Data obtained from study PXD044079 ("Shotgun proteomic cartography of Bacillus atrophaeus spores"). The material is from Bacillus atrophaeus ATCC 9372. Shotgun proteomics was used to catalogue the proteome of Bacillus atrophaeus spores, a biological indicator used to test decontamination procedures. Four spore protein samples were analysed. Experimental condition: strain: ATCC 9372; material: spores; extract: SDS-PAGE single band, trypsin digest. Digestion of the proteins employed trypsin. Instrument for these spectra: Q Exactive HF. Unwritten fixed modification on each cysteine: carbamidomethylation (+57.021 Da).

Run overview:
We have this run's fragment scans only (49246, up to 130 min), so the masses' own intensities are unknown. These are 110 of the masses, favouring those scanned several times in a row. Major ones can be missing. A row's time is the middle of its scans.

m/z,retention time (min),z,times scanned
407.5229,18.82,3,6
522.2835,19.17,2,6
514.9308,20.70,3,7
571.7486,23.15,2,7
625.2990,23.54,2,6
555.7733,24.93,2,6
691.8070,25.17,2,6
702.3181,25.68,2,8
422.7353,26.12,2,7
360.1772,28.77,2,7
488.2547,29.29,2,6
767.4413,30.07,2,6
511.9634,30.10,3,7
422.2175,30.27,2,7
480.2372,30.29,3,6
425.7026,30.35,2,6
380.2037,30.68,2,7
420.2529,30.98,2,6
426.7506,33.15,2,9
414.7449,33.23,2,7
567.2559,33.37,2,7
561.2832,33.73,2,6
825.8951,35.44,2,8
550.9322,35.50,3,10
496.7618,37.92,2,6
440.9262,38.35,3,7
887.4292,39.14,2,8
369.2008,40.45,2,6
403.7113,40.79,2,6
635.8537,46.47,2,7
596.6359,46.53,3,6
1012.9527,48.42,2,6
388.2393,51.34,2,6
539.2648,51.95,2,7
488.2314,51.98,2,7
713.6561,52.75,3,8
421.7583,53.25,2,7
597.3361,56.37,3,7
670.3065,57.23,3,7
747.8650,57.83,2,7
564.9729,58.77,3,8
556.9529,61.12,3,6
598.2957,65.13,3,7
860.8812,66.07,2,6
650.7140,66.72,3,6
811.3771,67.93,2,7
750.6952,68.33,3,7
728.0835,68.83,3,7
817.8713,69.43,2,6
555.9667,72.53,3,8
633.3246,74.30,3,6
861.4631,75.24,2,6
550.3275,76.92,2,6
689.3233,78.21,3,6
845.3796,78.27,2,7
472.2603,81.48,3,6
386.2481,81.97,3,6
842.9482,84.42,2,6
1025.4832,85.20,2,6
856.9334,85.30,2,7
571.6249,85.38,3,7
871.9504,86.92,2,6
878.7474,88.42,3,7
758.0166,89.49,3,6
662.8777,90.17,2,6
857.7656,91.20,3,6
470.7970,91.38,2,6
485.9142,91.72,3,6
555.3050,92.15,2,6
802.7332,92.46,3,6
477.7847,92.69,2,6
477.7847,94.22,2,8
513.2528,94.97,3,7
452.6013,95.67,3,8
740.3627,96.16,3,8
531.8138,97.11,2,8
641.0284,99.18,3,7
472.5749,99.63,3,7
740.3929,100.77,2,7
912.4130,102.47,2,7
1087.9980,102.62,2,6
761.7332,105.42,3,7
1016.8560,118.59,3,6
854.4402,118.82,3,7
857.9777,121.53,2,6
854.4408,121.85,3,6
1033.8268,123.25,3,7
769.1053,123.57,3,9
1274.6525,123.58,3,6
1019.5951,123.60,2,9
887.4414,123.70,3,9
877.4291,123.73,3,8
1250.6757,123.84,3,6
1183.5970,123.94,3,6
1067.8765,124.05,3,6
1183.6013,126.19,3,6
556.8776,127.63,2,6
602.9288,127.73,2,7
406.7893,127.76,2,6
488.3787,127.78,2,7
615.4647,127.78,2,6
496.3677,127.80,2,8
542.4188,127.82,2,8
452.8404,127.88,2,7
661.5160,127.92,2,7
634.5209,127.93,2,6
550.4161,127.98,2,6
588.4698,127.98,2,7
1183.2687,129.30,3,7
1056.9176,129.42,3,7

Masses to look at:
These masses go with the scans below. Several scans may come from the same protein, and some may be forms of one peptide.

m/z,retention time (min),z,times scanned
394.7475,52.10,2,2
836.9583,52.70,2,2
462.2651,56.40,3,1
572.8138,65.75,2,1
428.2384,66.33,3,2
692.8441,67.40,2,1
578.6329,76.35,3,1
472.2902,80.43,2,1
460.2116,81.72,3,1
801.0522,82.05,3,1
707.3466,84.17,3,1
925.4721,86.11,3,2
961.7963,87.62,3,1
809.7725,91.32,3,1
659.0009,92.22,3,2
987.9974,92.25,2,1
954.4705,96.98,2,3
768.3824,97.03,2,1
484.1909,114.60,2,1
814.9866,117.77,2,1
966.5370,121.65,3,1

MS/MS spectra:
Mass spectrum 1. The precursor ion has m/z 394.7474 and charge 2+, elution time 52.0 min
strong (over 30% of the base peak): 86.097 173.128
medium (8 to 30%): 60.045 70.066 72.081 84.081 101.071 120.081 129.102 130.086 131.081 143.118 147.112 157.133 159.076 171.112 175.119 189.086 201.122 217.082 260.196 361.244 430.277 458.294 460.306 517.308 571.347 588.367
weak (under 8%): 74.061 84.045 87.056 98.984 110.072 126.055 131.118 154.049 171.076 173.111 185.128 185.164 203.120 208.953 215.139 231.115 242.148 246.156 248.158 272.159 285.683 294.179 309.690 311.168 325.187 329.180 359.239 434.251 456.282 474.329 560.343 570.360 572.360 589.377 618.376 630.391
Fragment ions: 147.112 is y1 +K | 260.196 is y2 +L | 361.244 is y3 +T | 460.306 is y4 +V | 588.367 is y5 +Q | 201.122 is b2 +SL | 329.180 is b3 +Q | 129.102 is y1-H2O | 130.086 is y1-NH3 | 570.360 is y5-H2O | 571.347 is y5-NH3 | 285.683 is y5-H2O++ | 311.168 is b3-H2O | 60.045 is a1 | 173.128 is a2 | 215.139 is internal-TL | 242.148 is internal-LQ | 72.081 is imm. V | 74.061 is imm. T | 84.045 is imm. Q-NH3 | 84.081 is imm. K-NH3 | 86.097 is imm. L/I | 101.071 is imm. Q
Peptide candidates:
1) SLQVTLK - confident

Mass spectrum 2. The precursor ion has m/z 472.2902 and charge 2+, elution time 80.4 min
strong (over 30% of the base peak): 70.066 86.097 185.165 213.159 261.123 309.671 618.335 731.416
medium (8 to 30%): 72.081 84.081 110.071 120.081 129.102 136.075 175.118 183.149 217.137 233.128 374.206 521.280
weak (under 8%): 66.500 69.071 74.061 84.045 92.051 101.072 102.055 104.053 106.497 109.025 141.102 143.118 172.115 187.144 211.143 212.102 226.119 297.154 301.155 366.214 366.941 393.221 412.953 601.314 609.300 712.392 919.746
Fragment ions: 175.118 is y1 +R | 393.221 is y3 +AF | 521.280 is y4 +Q | 618.335 is y5 +P | 309.671 is y5++ | 731.416 is y6 +L | 366.214 is y6++ | 213.159 is b2 +VI | 601.314 is y5-NH3 | 301.155 is y5-NH3++ | 185.165 is a2 | 183.149 is internal-LP-CO | 211.143 is internal-LP | 226.119 is internal-PQ | 297.154 is internal-PQA | 70.066 is imm. P | 72.081 is imm. V | 84.045 is imm. Q-NH3 | 86.097 is imm. L/I | 101.072 is imm. Q | 120.081 is imm. F
Peptide candidates:
1) VILPQAFR - confident

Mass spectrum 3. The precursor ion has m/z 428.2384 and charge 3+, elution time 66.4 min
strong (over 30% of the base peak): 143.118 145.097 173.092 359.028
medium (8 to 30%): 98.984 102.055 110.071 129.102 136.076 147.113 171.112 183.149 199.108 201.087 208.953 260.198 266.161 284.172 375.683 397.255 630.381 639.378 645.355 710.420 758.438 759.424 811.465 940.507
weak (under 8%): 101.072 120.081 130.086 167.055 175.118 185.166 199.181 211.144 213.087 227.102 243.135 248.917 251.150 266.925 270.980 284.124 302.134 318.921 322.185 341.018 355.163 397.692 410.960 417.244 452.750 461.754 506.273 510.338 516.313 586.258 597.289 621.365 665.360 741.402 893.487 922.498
Fragment ions: 147.113 is y1 +K | 284.172 is y2 +H | 397.255 is y3 +L | 510.338 is y4 +L | 639.378 is y5 +E | 710.420 is y6 +A | 811.465 is y7 +T | 940.507 is y8 +E | 506.273 is y9++ +A | 171.112 is b2 +GI | 129.102 is y1-H2O | 130.086 is y1-NH3 | 266.161 is y2-H2O | 621.365 is y5-H2O | 922.498 is y8-H2O | 461.754 is y8-H2O++ | 143.118 is a2 | 284.124 is internal-TAE-H2O | 302.134 is internal-TAE | 102.055 is imm. E | 110.071 is imm. H
Peptide candidates:
1) GITAETAELLHK - confident

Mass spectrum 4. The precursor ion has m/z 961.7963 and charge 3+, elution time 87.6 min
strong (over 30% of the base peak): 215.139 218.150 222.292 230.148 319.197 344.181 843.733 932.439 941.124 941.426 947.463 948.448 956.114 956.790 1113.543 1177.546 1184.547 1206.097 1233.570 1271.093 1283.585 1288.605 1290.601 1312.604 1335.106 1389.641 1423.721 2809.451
Fragment ions: 218.150 is y2 +KA | 319.197 is y3 +T | 1113.543 is y21++ | 215.139 is b2 +TL | 344.181 is b3 +E | 1233.570 is b23++ | 956.114 is p-NH3+++
Peptide candidates:
1) TLEEGQTVSFEIVEGNRGPQAANVTKA, carrying a calcium ion in place of two protons (+37.947 Da) at an undetermined site - possible

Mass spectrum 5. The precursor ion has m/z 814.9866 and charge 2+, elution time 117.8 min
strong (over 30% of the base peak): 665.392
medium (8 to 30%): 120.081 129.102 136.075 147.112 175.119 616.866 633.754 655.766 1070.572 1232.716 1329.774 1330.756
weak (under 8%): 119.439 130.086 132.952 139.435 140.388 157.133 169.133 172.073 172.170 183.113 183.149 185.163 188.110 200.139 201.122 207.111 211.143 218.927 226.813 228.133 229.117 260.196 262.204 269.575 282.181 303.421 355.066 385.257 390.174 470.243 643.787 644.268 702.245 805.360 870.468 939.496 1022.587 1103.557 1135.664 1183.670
Fragment ions: 147.112 is y1 +K | 260.196 is y2 +I | 1022.587 is y9 | 1135.664 is y10 +L | 1232.716 is y11 +P | 616.866 is y11++ | 1329.774 is y12 +P | 665.392 is y12++ | 129.102 is y1-H2O | 130.086 is y1-NH3 | 282.181 is b3-H2O | 183.113 is internal-SI-H2O | 183.149 is internal-IP-CO | 201.122 is internal-SI | 211.143 is internal-IP | 120.081 is imm. F
Peptide candidates:
1) VSIPPLSNTFISLIK - probable

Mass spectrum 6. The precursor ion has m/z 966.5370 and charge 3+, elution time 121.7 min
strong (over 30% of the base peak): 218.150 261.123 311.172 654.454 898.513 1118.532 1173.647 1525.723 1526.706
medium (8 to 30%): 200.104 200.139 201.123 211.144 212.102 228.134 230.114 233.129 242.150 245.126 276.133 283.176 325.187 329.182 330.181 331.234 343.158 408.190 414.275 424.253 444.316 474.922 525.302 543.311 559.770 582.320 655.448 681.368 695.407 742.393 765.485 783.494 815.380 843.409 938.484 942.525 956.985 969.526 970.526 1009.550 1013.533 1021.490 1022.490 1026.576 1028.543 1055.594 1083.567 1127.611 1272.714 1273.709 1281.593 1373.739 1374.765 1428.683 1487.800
Fragment ions: 218.150 is y2 +AK | 331.234 is y3 +I | 444.316 is y4 +L | 654.454 is y6 +PL | 783.494 is y7 +E | 898.513 is y8 +D | 1026.576 is y9 +Q | 1173.647 is y10 +F | 1272.714 is y11 +V | 1487.800 is y13 +NT | 230.114 is b3 +GAT | 329.182 is b4 +V | 543.311 is b6 +LT | 942.525 is b10 | 200.139 is y2-H2O | 201.123 is y2-NH3 | 765.485 is y7-H2O | 1009.550 is y9-NH3 | 969.526 is y18-H2O++ | 212.102 is b3-H2O | 311.172 is b4-H2O | 424.253 is b5-H2O | 525.302 is b6-H2O | 582.320 is b7-H2O | 695.407 is b8-H2O | 211.144 is internal-PL | 228.134 is internal-IN | 242.150 is internal-LQ | 276.133 is internal-FQ | 1273.709 is y11 isotope
Peptide candidates:
1) GATVLTGLQTGAINLNTVFQDEPLLIAK - confident

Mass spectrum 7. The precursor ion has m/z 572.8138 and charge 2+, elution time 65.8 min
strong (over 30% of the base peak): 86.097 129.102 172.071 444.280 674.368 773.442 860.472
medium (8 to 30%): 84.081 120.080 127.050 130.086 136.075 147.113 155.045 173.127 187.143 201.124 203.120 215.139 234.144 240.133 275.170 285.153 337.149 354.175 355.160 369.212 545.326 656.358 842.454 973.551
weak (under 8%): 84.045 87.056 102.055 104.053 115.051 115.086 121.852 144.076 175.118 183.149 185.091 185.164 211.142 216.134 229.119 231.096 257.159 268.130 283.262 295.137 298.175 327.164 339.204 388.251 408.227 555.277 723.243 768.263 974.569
Fragment ions: 147.113 is y1 +K | 234.144 is y2 +S | 444.280 is y4 +PL | 545.326 is y5 +T | 674.368 is y6 +E | 773.442 is y7 +V | 860.472 is y8 +S | 973.551 is y9 +L | 172.071 is b2 +GN | 285.153 is b3 +L | 129.102 is y1-H2O | 130.086 is y1-NH3 | 216.134 is y2-H2O | 656.358 is y6-H2O | 842.454 is y8-H2O | 155.045 is b2-NH3 | 268.130 is b3-NH3 | 354.175 is b4-H2O | 355.160 is b4-NH3 | 144.076 is a2 | 257.159 is a3 | 173.127 is internal-LS-CO | 183.149 is internal-PL-CO | 201.124 is internal-LS | 211.142 is internal-PL | 229.119 is internal-VE | 231.096 is internal-ET | 298.175 is internal-PLS | 84.045 is imm. E-H2O | 84.081 is imm. K-NH3 | 86.097 is imm. L/I | 87.056 is imm. N | 102.055 is imm. E
Peptide candidates:
1) GNLSVETPLSK - confident

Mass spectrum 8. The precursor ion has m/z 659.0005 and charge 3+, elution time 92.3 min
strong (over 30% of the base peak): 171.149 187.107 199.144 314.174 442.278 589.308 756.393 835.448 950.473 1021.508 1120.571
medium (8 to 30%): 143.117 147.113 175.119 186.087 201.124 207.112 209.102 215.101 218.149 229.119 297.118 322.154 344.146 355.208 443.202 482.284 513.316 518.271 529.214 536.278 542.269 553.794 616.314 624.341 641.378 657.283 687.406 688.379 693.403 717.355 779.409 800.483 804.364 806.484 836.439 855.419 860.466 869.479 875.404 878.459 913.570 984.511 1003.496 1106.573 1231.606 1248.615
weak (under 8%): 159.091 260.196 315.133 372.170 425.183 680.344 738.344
Fragment ions: 147.113 is y1 +K | 218.149 is y2 +A | 355.208 is y3 +H | 518.271 is y4 +Y | 589.308 is y5 +A | 688.379 is y6 +V | 835.448 is y7 +F | 950.473 is y8 +D | 1021.508 is y9 +A | 1120.571 is y10 +V | 717.355 is y13++ +GQQ | 199.144 is b2 +VV | 314.174 is b3 +D | 855.419 is b8 | 201.124 is y2-NH3 | 1003.496 is y9-H2O | 1231.606 is y11-NH3 | 616.314 is y11-NH3++ | 680.344 is y12-NH3++ | 171.149 is a2 | 186.087 is internal-GQ | 187.107 is internal-VD-CO | 209.102 is internal-HA | 215.101 is internal-VD | 229.119 is internal-VE | 344.146 is internal-DVE | 443.202 is internal-AYHA
Peptide candidates:
1) VVDVEGQQVADFVAYHAK - confident

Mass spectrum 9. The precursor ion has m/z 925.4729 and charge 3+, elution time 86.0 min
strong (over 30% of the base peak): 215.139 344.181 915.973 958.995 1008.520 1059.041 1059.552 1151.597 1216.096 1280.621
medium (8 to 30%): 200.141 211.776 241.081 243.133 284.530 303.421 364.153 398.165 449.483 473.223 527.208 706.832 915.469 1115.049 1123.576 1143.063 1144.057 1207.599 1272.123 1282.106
Fragment ions: 915.469 is y17++ | 958.995 is y18++ +S | 1008.520 is y19++ +V | 1059.041 is y20++ +T | 1151.597 is y22++ +GQ | 1216.096 is y23++ +E | 1280.621 is y24++ +E | 215.139 is b2 +TL | 344.181 is b3 +E | 473.223 is b4 +E | 1143.063 is y22-NH3++ | 1207.599 is y23-NH3++ | 1272.123 is y24-NH3++ | 243.133 is internal-LE | 915.973 is y17++ isotope
Peptide candidates:
1) TLEEGQTVSFEIVEGNRGPQAANVTK - probable

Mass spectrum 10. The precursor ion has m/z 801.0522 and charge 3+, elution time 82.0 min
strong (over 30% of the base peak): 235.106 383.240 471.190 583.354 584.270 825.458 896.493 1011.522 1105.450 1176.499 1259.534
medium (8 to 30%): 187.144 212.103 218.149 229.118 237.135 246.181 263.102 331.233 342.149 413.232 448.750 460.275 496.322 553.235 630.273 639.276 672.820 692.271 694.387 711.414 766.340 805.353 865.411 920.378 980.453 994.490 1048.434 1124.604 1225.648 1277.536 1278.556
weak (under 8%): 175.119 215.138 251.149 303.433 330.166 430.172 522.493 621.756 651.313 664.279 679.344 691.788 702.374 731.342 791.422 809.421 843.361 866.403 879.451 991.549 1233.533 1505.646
Fragment ions: 246.181 is y2 +VK | 383.240 is y3 +H | 496.322 is y4 +I | 583.354 is y5 +S | 711.414 is y6 +Q | 825.458 is y7 +N | 413.232 is y7++ | 896.493 is y8 +A | 448.750 is y8++ | 1011.522 is y9 +D | 1124.604 is y10 +I | 1225.648 is y11 +T | 263.102 is b2 +DF | 692.271 is b5 +YEH | 805.353 is b6 +L | 920.378 is b7 +D | 1048.434 is b8 +Q | 1105.450 is b9 +G | 553.235 is b9++ | 1176.499 is b10 +A | 1277.536 is b11 +T | 639.276 is b11++ | 1505.646 is b13 +ID | 694.387 is y6-NH3 | 994.490 is y9-NH3 | 1259.534 is b11-H2O | 630.273 is b11-H2O++ | 235.106 is a2 | 187.144 is internal-TI-CO | 215.138 is internal-TI | 229.118 is internal-LD | 237.135 is internal-HV | 251.149 is internal-HL | 330.166 is internal-TID | 430.172 is internal-YEH
Peptide candidates:
1) DFYEHLDQGATIDANQSIHVK - confident

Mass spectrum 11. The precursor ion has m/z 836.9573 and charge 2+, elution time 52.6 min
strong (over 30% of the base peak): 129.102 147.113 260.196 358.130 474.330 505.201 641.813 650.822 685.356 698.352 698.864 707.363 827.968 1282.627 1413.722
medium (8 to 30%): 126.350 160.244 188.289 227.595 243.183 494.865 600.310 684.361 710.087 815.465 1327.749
Fragment ions: nothing assigned
Peptide candidates: no reliable match

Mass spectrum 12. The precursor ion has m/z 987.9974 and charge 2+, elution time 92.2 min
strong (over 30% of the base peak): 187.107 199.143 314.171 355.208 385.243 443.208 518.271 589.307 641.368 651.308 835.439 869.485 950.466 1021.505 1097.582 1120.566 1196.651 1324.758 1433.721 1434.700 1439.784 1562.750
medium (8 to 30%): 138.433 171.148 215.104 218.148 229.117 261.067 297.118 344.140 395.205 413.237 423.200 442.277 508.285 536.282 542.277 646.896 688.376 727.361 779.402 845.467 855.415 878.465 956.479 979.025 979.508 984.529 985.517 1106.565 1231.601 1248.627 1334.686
The same neutral mass as scan 8, at another charge and at about the same time. Shared peaks include scan 8's y3, y4, y5, y6, y7, y8, y9 and y10.
Fragment ions: 218.148 is y2 +AK | 355.208 is y3 +H | 518.271 is y4 +Y | 589.307 is y5 +A | 688.376 is y6 +V | 835.439 is y7 +F | 950.466 is y8 +D | 1021.505 is y9 +A | 1120.566 is y10 +V | 1248.627 is y11 +Q | 1433.721 is y13 +GQ | 1562.750 is y14 +E | 199.143 is b2 +VV | 314.171 is b3 +D | 413.237 is b4 +V | 542.277 is b5 +E | 727.361 is b7 +GQ | 855.415 is b8 +Q | 1231.601 is y11-NH3 | 171.148 is a2 | 385.243 is a4 | 187.107 is internal-VD-CO | 215.104 is internal-VD | 229.117 is internal-VE
Peptide candidates:
1) VVDVEGQQVADFVAYHAK - confident

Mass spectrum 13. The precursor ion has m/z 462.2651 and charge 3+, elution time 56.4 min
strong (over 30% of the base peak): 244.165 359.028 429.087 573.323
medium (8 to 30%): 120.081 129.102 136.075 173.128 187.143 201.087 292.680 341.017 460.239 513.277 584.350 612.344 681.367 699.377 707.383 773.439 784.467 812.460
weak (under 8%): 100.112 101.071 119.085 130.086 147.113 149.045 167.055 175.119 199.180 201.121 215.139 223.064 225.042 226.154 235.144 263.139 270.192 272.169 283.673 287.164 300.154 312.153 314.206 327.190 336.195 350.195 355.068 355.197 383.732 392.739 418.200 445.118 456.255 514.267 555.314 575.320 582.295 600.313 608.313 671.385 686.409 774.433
Fragment ions: 147.113 is y1 +K | 244.165 is y2 +P | 460.239 is y4 +SE | 573.323 is y5 +L | 287.164 is y5++ | 686.409 is y6 +I | 773.439 is y7 +S | 270.192 is b2 +LR | 456.255 is b4 +GE | 513.277 is b5 +G | 612.344 is b6 +V | 699.377 is b7 +S | 350.195 is b7++ | 812.460 is b8 +I | 129.102 is y1-H2O | 130.086 is y1-NH3 | 226.154 is y2-H2O | 355.197 is y3-H2O | 555.314 is y5-H2O | 681.367 is b7-H2O | 584.350 is a6 | 671.385 is a7 | 784.467 is a8 | 314.206 is internal-SIL
Peptide candidates:
1) LRGEGVSILSEPK - confident

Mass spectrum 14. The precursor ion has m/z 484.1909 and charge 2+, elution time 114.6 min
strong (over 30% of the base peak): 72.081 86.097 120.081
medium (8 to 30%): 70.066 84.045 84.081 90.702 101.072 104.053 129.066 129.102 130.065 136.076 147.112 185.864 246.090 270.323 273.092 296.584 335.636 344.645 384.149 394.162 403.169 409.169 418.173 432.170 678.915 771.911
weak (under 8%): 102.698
Fragment ions: nothing assigned
Peptide candidates: none found

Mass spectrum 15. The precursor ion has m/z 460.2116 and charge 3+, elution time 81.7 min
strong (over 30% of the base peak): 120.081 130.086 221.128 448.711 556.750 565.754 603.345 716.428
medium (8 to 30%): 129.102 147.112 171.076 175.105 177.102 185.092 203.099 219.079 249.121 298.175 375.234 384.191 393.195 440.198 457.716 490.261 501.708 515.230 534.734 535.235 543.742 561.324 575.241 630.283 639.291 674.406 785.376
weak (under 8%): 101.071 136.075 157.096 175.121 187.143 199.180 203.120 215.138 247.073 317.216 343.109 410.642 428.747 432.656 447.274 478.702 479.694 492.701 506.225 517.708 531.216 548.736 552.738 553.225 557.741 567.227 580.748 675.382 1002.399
Fragment ions: nothing assigned
Peptide candidates: unidentified

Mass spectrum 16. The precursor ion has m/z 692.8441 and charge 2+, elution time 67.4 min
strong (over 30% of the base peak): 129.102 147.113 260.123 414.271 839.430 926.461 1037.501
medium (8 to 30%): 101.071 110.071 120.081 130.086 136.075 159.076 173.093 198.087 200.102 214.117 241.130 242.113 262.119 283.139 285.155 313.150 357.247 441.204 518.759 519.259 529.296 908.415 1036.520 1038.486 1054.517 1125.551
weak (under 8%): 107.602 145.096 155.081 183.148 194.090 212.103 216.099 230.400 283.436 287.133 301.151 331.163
Fragment ions: 147.113 is y1 +K | 357.247 is y3 +PI | 414.271 is y4 +G | 529.296 is y5 +D | 839.430 is y7 +FY | 926.461 is y8 +S | 1054.517 is y9 +Q | 1125.551 is y10 +A | 159.076 is b2 +TG | 260.123 is b3 +T | 331.163 is b4 +A | 129.102 is y1-H2O | 130.086 is y1-NH3 | 1036.520 is y9-H2O | 1037.501 is y9-NH3 | 518.759 is y9-H2O++ | 242.113 is b3-H2O | 313.150 is b4-H2O | 441.204 is b5-H2O | 145.096 is internal-TA-CO | 155.081 is internal-GP | 173.093 is internal-TA | 198.087 is internal-QS-H2O | 200.102 is internal-AQ | 216.099 is internal-QS | 283.139 is internal-TAQ-H2O | 287.133 is internal-AQS | 301.151 is internal-TAQ | 101.071 is imm. Q | 120.081 is imm. F | 136.075 is imm. Y | 519.259 is y9-H2O++ isotope
Peptide candidates:
1) TGTAQSFYDGPIK - confident

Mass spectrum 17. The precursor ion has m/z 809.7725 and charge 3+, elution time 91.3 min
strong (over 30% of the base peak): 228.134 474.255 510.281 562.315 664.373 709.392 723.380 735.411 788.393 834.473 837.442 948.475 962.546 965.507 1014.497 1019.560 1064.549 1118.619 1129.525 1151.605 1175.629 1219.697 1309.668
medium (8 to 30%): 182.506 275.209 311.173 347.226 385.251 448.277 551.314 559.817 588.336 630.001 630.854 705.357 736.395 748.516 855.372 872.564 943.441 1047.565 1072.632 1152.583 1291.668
Fragment ions: 347.226 is y3 +SIK | 448.277 is y4 +T | 562.315 is y5 +N | 709.392 is y6 +F | 837.442 is y7 +Q | 965.507 is y8 +Q | 1151.605 is y10 +SV | 1309.668 is y12 +GT | 228.134 is b2 +LN | 664.373 is b6 | 735.411 is b7 +A | 834.473 is b8 +V | 962.546 is b9 +Q | 1019.560 is b10 +G | 510.281 is b10++ | 1118.619 is b11 +V | 559.817 is b11++ | 588.336 is b12++ +G | 948.475 is y8-NH3 | 474.255 is y8-H2O++ | 1047.565 is y9-NH3 | 1291.668 is y12-H2O | 311.173 is b3-H2O | 551.314 is b11-NH3++ | 723.380 is b15-NH3++
Peptide candidates:
1) LNTVVHAVQGVGTSVQQFNTSIK - confident

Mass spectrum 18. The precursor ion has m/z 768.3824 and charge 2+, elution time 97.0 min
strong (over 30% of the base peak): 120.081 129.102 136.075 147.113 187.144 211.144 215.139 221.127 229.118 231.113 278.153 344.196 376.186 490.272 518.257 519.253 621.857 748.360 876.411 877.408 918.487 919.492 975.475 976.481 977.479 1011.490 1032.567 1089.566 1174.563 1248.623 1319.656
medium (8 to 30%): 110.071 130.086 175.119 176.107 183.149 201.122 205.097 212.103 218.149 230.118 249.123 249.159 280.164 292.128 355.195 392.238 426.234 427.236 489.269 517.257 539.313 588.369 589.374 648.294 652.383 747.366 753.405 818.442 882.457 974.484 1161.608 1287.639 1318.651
Fragment ions: 147.113 is y1 +K | 753.405 is y6 | 882.457 is y7 +E | 1011.490 is y8 +E | 1174.563 is y9 +Y | 1287.639 is y10 +L | 249.123 is b2 +FT | 129.102 is y1-H2O | 130.086 is y1-NH3 | 231.113 is b2-H2O | 344.196 is b3-H2O | 221.127 is a2 | 120.081 is imm. F | 136.075 is imm. Y
Peptide candidates:
1) FTLYEETYQTLK - confident

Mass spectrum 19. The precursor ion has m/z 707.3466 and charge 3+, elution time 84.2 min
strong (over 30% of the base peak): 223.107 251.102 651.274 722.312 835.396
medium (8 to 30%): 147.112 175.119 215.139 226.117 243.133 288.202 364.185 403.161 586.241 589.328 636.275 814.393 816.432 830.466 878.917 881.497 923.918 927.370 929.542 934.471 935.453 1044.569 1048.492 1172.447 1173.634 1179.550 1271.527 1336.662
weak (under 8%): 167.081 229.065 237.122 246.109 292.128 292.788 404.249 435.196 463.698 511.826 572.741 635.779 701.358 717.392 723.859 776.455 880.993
Fragment ions: 147.112 is y1 +K | 404.249 is y3 +KE | 589.328 is y5 +GQ | 717.392 is y6 +Q | 830.466 is y7 +L | 929.542 is y8 +V | 1044.569 is y9 +D | 1173.634 is y10 +E | 1336.662 is y11 +Y | 814.393 is y13++ +YQ | 878.917 is y14++ +E | 935.453 is y15++ +L | 251.102 is b2 +SY | 364.185 is b3 +L | 723.859 is y12-H2O++ | 223.107 is a2 | 215.139 is internal-LE-CO | 243.133 is internal-LE | 292.128 is internal-YQ
Peptide candidates:
1) SYLEYQYEDVLQGQKEK - confident
Probable co-eluting peptide: QMQSFHGQMNVLASEMER, 3+, precursor 708.32. Ions: 175.119 is y1 | 651.274 is y5 | 722.312 is y6 | 835.396 is y7 | 1179.550 is y10

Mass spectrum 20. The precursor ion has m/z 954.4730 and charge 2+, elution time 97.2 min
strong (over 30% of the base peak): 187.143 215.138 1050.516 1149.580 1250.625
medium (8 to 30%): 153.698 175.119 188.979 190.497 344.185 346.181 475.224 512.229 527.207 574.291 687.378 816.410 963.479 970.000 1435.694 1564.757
Fragment ions: 175.119 is y1 +R | 346.181 is y3 +GN | 475.224 is y4 +E | 574.291 is y5 +V | 687.378 is y6 +I | 816.410 is y7 +E | 963.479 is y8 +F | 1050.516 is y9 +S | 1149.580 is y10 +V | 1250.625 is y11 +T | 1435.694 is y13 +GQ | 1564.757 is y14 +E | 215.138 is b2 +TL | 344.185 is b3 +E | 512.229 is b5-H2O | 187.143 is a2
Peptide candidates:
1) TLEEGQTVSFEIVEGNR - confident

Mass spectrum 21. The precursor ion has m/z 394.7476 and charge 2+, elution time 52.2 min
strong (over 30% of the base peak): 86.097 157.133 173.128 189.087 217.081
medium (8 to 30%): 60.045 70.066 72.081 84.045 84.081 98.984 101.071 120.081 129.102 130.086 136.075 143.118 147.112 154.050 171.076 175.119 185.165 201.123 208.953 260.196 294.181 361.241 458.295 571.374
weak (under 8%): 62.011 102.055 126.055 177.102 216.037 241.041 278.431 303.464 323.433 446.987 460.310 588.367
The same precursor as scan 1 and at about the same time. The peaks in common include that scan's b2, y1, y2, y3, y4 and y5.
Fragment ions: 147.112 is y1 +K | 260.196 is y2 +L | 361.241 is y3 +T | 460.310 is y4 +V | 588.367 is y5 +Q | 201.123 is b2 +SL | 129.102 is y1-H2O | 130.086 is y1-NH3 | 60.045 is a1 | 173.128 is a2 | 72.081 is imm. V | 84.045 is imm. Q-NH3 | 84.081 is imm. K-NH3 | 86.097 is imm. L/I | 101.071 is imm. Q
Peptide candidates:
1) SLQVTLK - confident

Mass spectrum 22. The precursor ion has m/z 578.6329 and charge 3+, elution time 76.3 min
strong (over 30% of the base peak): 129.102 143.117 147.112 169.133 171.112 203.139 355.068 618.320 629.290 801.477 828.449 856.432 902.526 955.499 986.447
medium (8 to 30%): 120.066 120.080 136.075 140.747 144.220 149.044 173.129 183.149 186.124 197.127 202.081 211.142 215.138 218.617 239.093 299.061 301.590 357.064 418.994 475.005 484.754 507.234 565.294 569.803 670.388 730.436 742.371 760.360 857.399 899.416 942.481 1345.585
Fragment ions: 120.066 is y1 +T | 730.436 is y6 | 801.477 is y7 +A | 902.526 is y8 +T | 186.124 is b2 +GK | 215.138 is y2-H2O | 986.447 is b10-H2O | 742.371 is b14-H2O++
Peptide candidates:
1) GKCNGDSITALRVEIT - probable

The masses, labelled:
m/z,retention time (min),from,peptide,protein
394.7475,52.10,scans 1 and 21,SLQVTLK,DUF948 domain-containing protein (A0ABN3ZBT0)
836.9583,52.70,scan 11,unlabelled,-
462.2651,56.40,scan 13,LRGEGVSILSEPK,Glyoxalase family protein (A0ABM5LZS7)
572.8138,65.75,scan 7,GNLSVETPLSK,YcgI (A0ABM5M489)
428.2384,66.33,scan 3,GITAETAELLHK,DUF948 domain-containing protein (A0ABN3ZBT0)
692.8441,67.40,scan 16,TGTAQSFYDGPIK,serine-type D-Ala-D-Ala carboxypeptidase (A0ABM5LZE6)
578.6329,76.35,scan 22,GKCNGDSITALRVEIT,YcgI (A0ABM5M489)
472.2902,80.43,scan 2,VILPQAFR,Cystine ABC transporter (Permease) (A0ABN3ZG70)
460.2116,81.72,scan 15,unlabelled,-
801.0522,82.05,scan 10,DFYEHLDQGATIDANQSIHVK,YcgI (A0ABM5M489)
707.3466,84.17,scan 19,SYLEYQYEDVLQGQKEK,serine-type D-Ala-D-Ala carboxypeptidase (A0ABM5LZE6)
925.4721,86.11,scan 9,TLEEGQTVSFEIVEGNRGPQAANVTK,CspB (A0ABN3Z6G6)
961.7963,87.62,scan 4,TLEEGQTVSFEIVEGNRGPQAANVTKA with a calcium ion in place of two protons (+37.947 Da) (unlocalised) (only a guess),"CspB (A0ABN3Z6G6), if the peptide is right"
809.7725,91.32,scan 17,LNTVVHAVQGVGTSVQQFNTSIK,DUF948 domain-containing protein (A0ABN3ZBT0)
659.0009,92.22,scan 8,VVDVEGQQVADFVAYHAK,YcgI (A0ABM5M489)
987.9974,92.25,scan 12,VVDVEGQQVADFVAYHAK,YcgI (A0ABM5M489)
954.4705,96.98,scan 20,TLEEGQTVSFEIVEGNR,CspB (A0ABN3Z6G6)
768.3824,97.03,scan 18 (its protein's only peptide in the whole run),FTLYEETYQTLK,YfhO family protein (A0ABM5LU42) (rests on one peptide)
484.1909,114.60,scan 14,unlabelled,-
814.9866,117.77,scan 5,VSIPPLSNTFISLIK,Cystine ABC transporter (Permease) (A0ABN3ZG70)
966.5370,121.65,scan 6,GATVLTGLQTGAINLNTVFQDEPLLIAK,serine-type D-Ala-D-Ala carboxypeptidase (A0ABM5LZE6)

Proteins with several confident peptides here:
- Scans 1, 3, 17 and 21: 3 peptides of DUF948 domain-containing protein (BATR1942_12700, A0ABN3ZBT0). These scans cover residues 29-35, 50-61 and 76-98 of its 140 residues.
- Scans 2 and 5: 2 peptides of Cystine ABC transporter (Permease) (BATR1942_20475, A0ABN3ZG70). These scans cover residues 149-171 of its 234 residues.
- Scans 6, 16 and 19: 3 peptides of serine-type D-Ala-D-Ala carboxypeptidase (BATR1942_10815, A0ABM5LZE6). These scans cover residues 274-290, 400-427 and 616-628 of its 714 residues.
- Scans 7, 8, 10, 12 and 22: 4 peptides of YcgI (BATR1942_20200, A0ABM5M489). These scans cover residues 25-63, 148-158 and 183-198 of its 198 residues.
- Scans 9 and 20: 2 peptides of CspB (BATR1942_02145, A0ABN3Z6G6). These scans cover residues 40-65 of its 66 residues. Scan 4 may belong here too.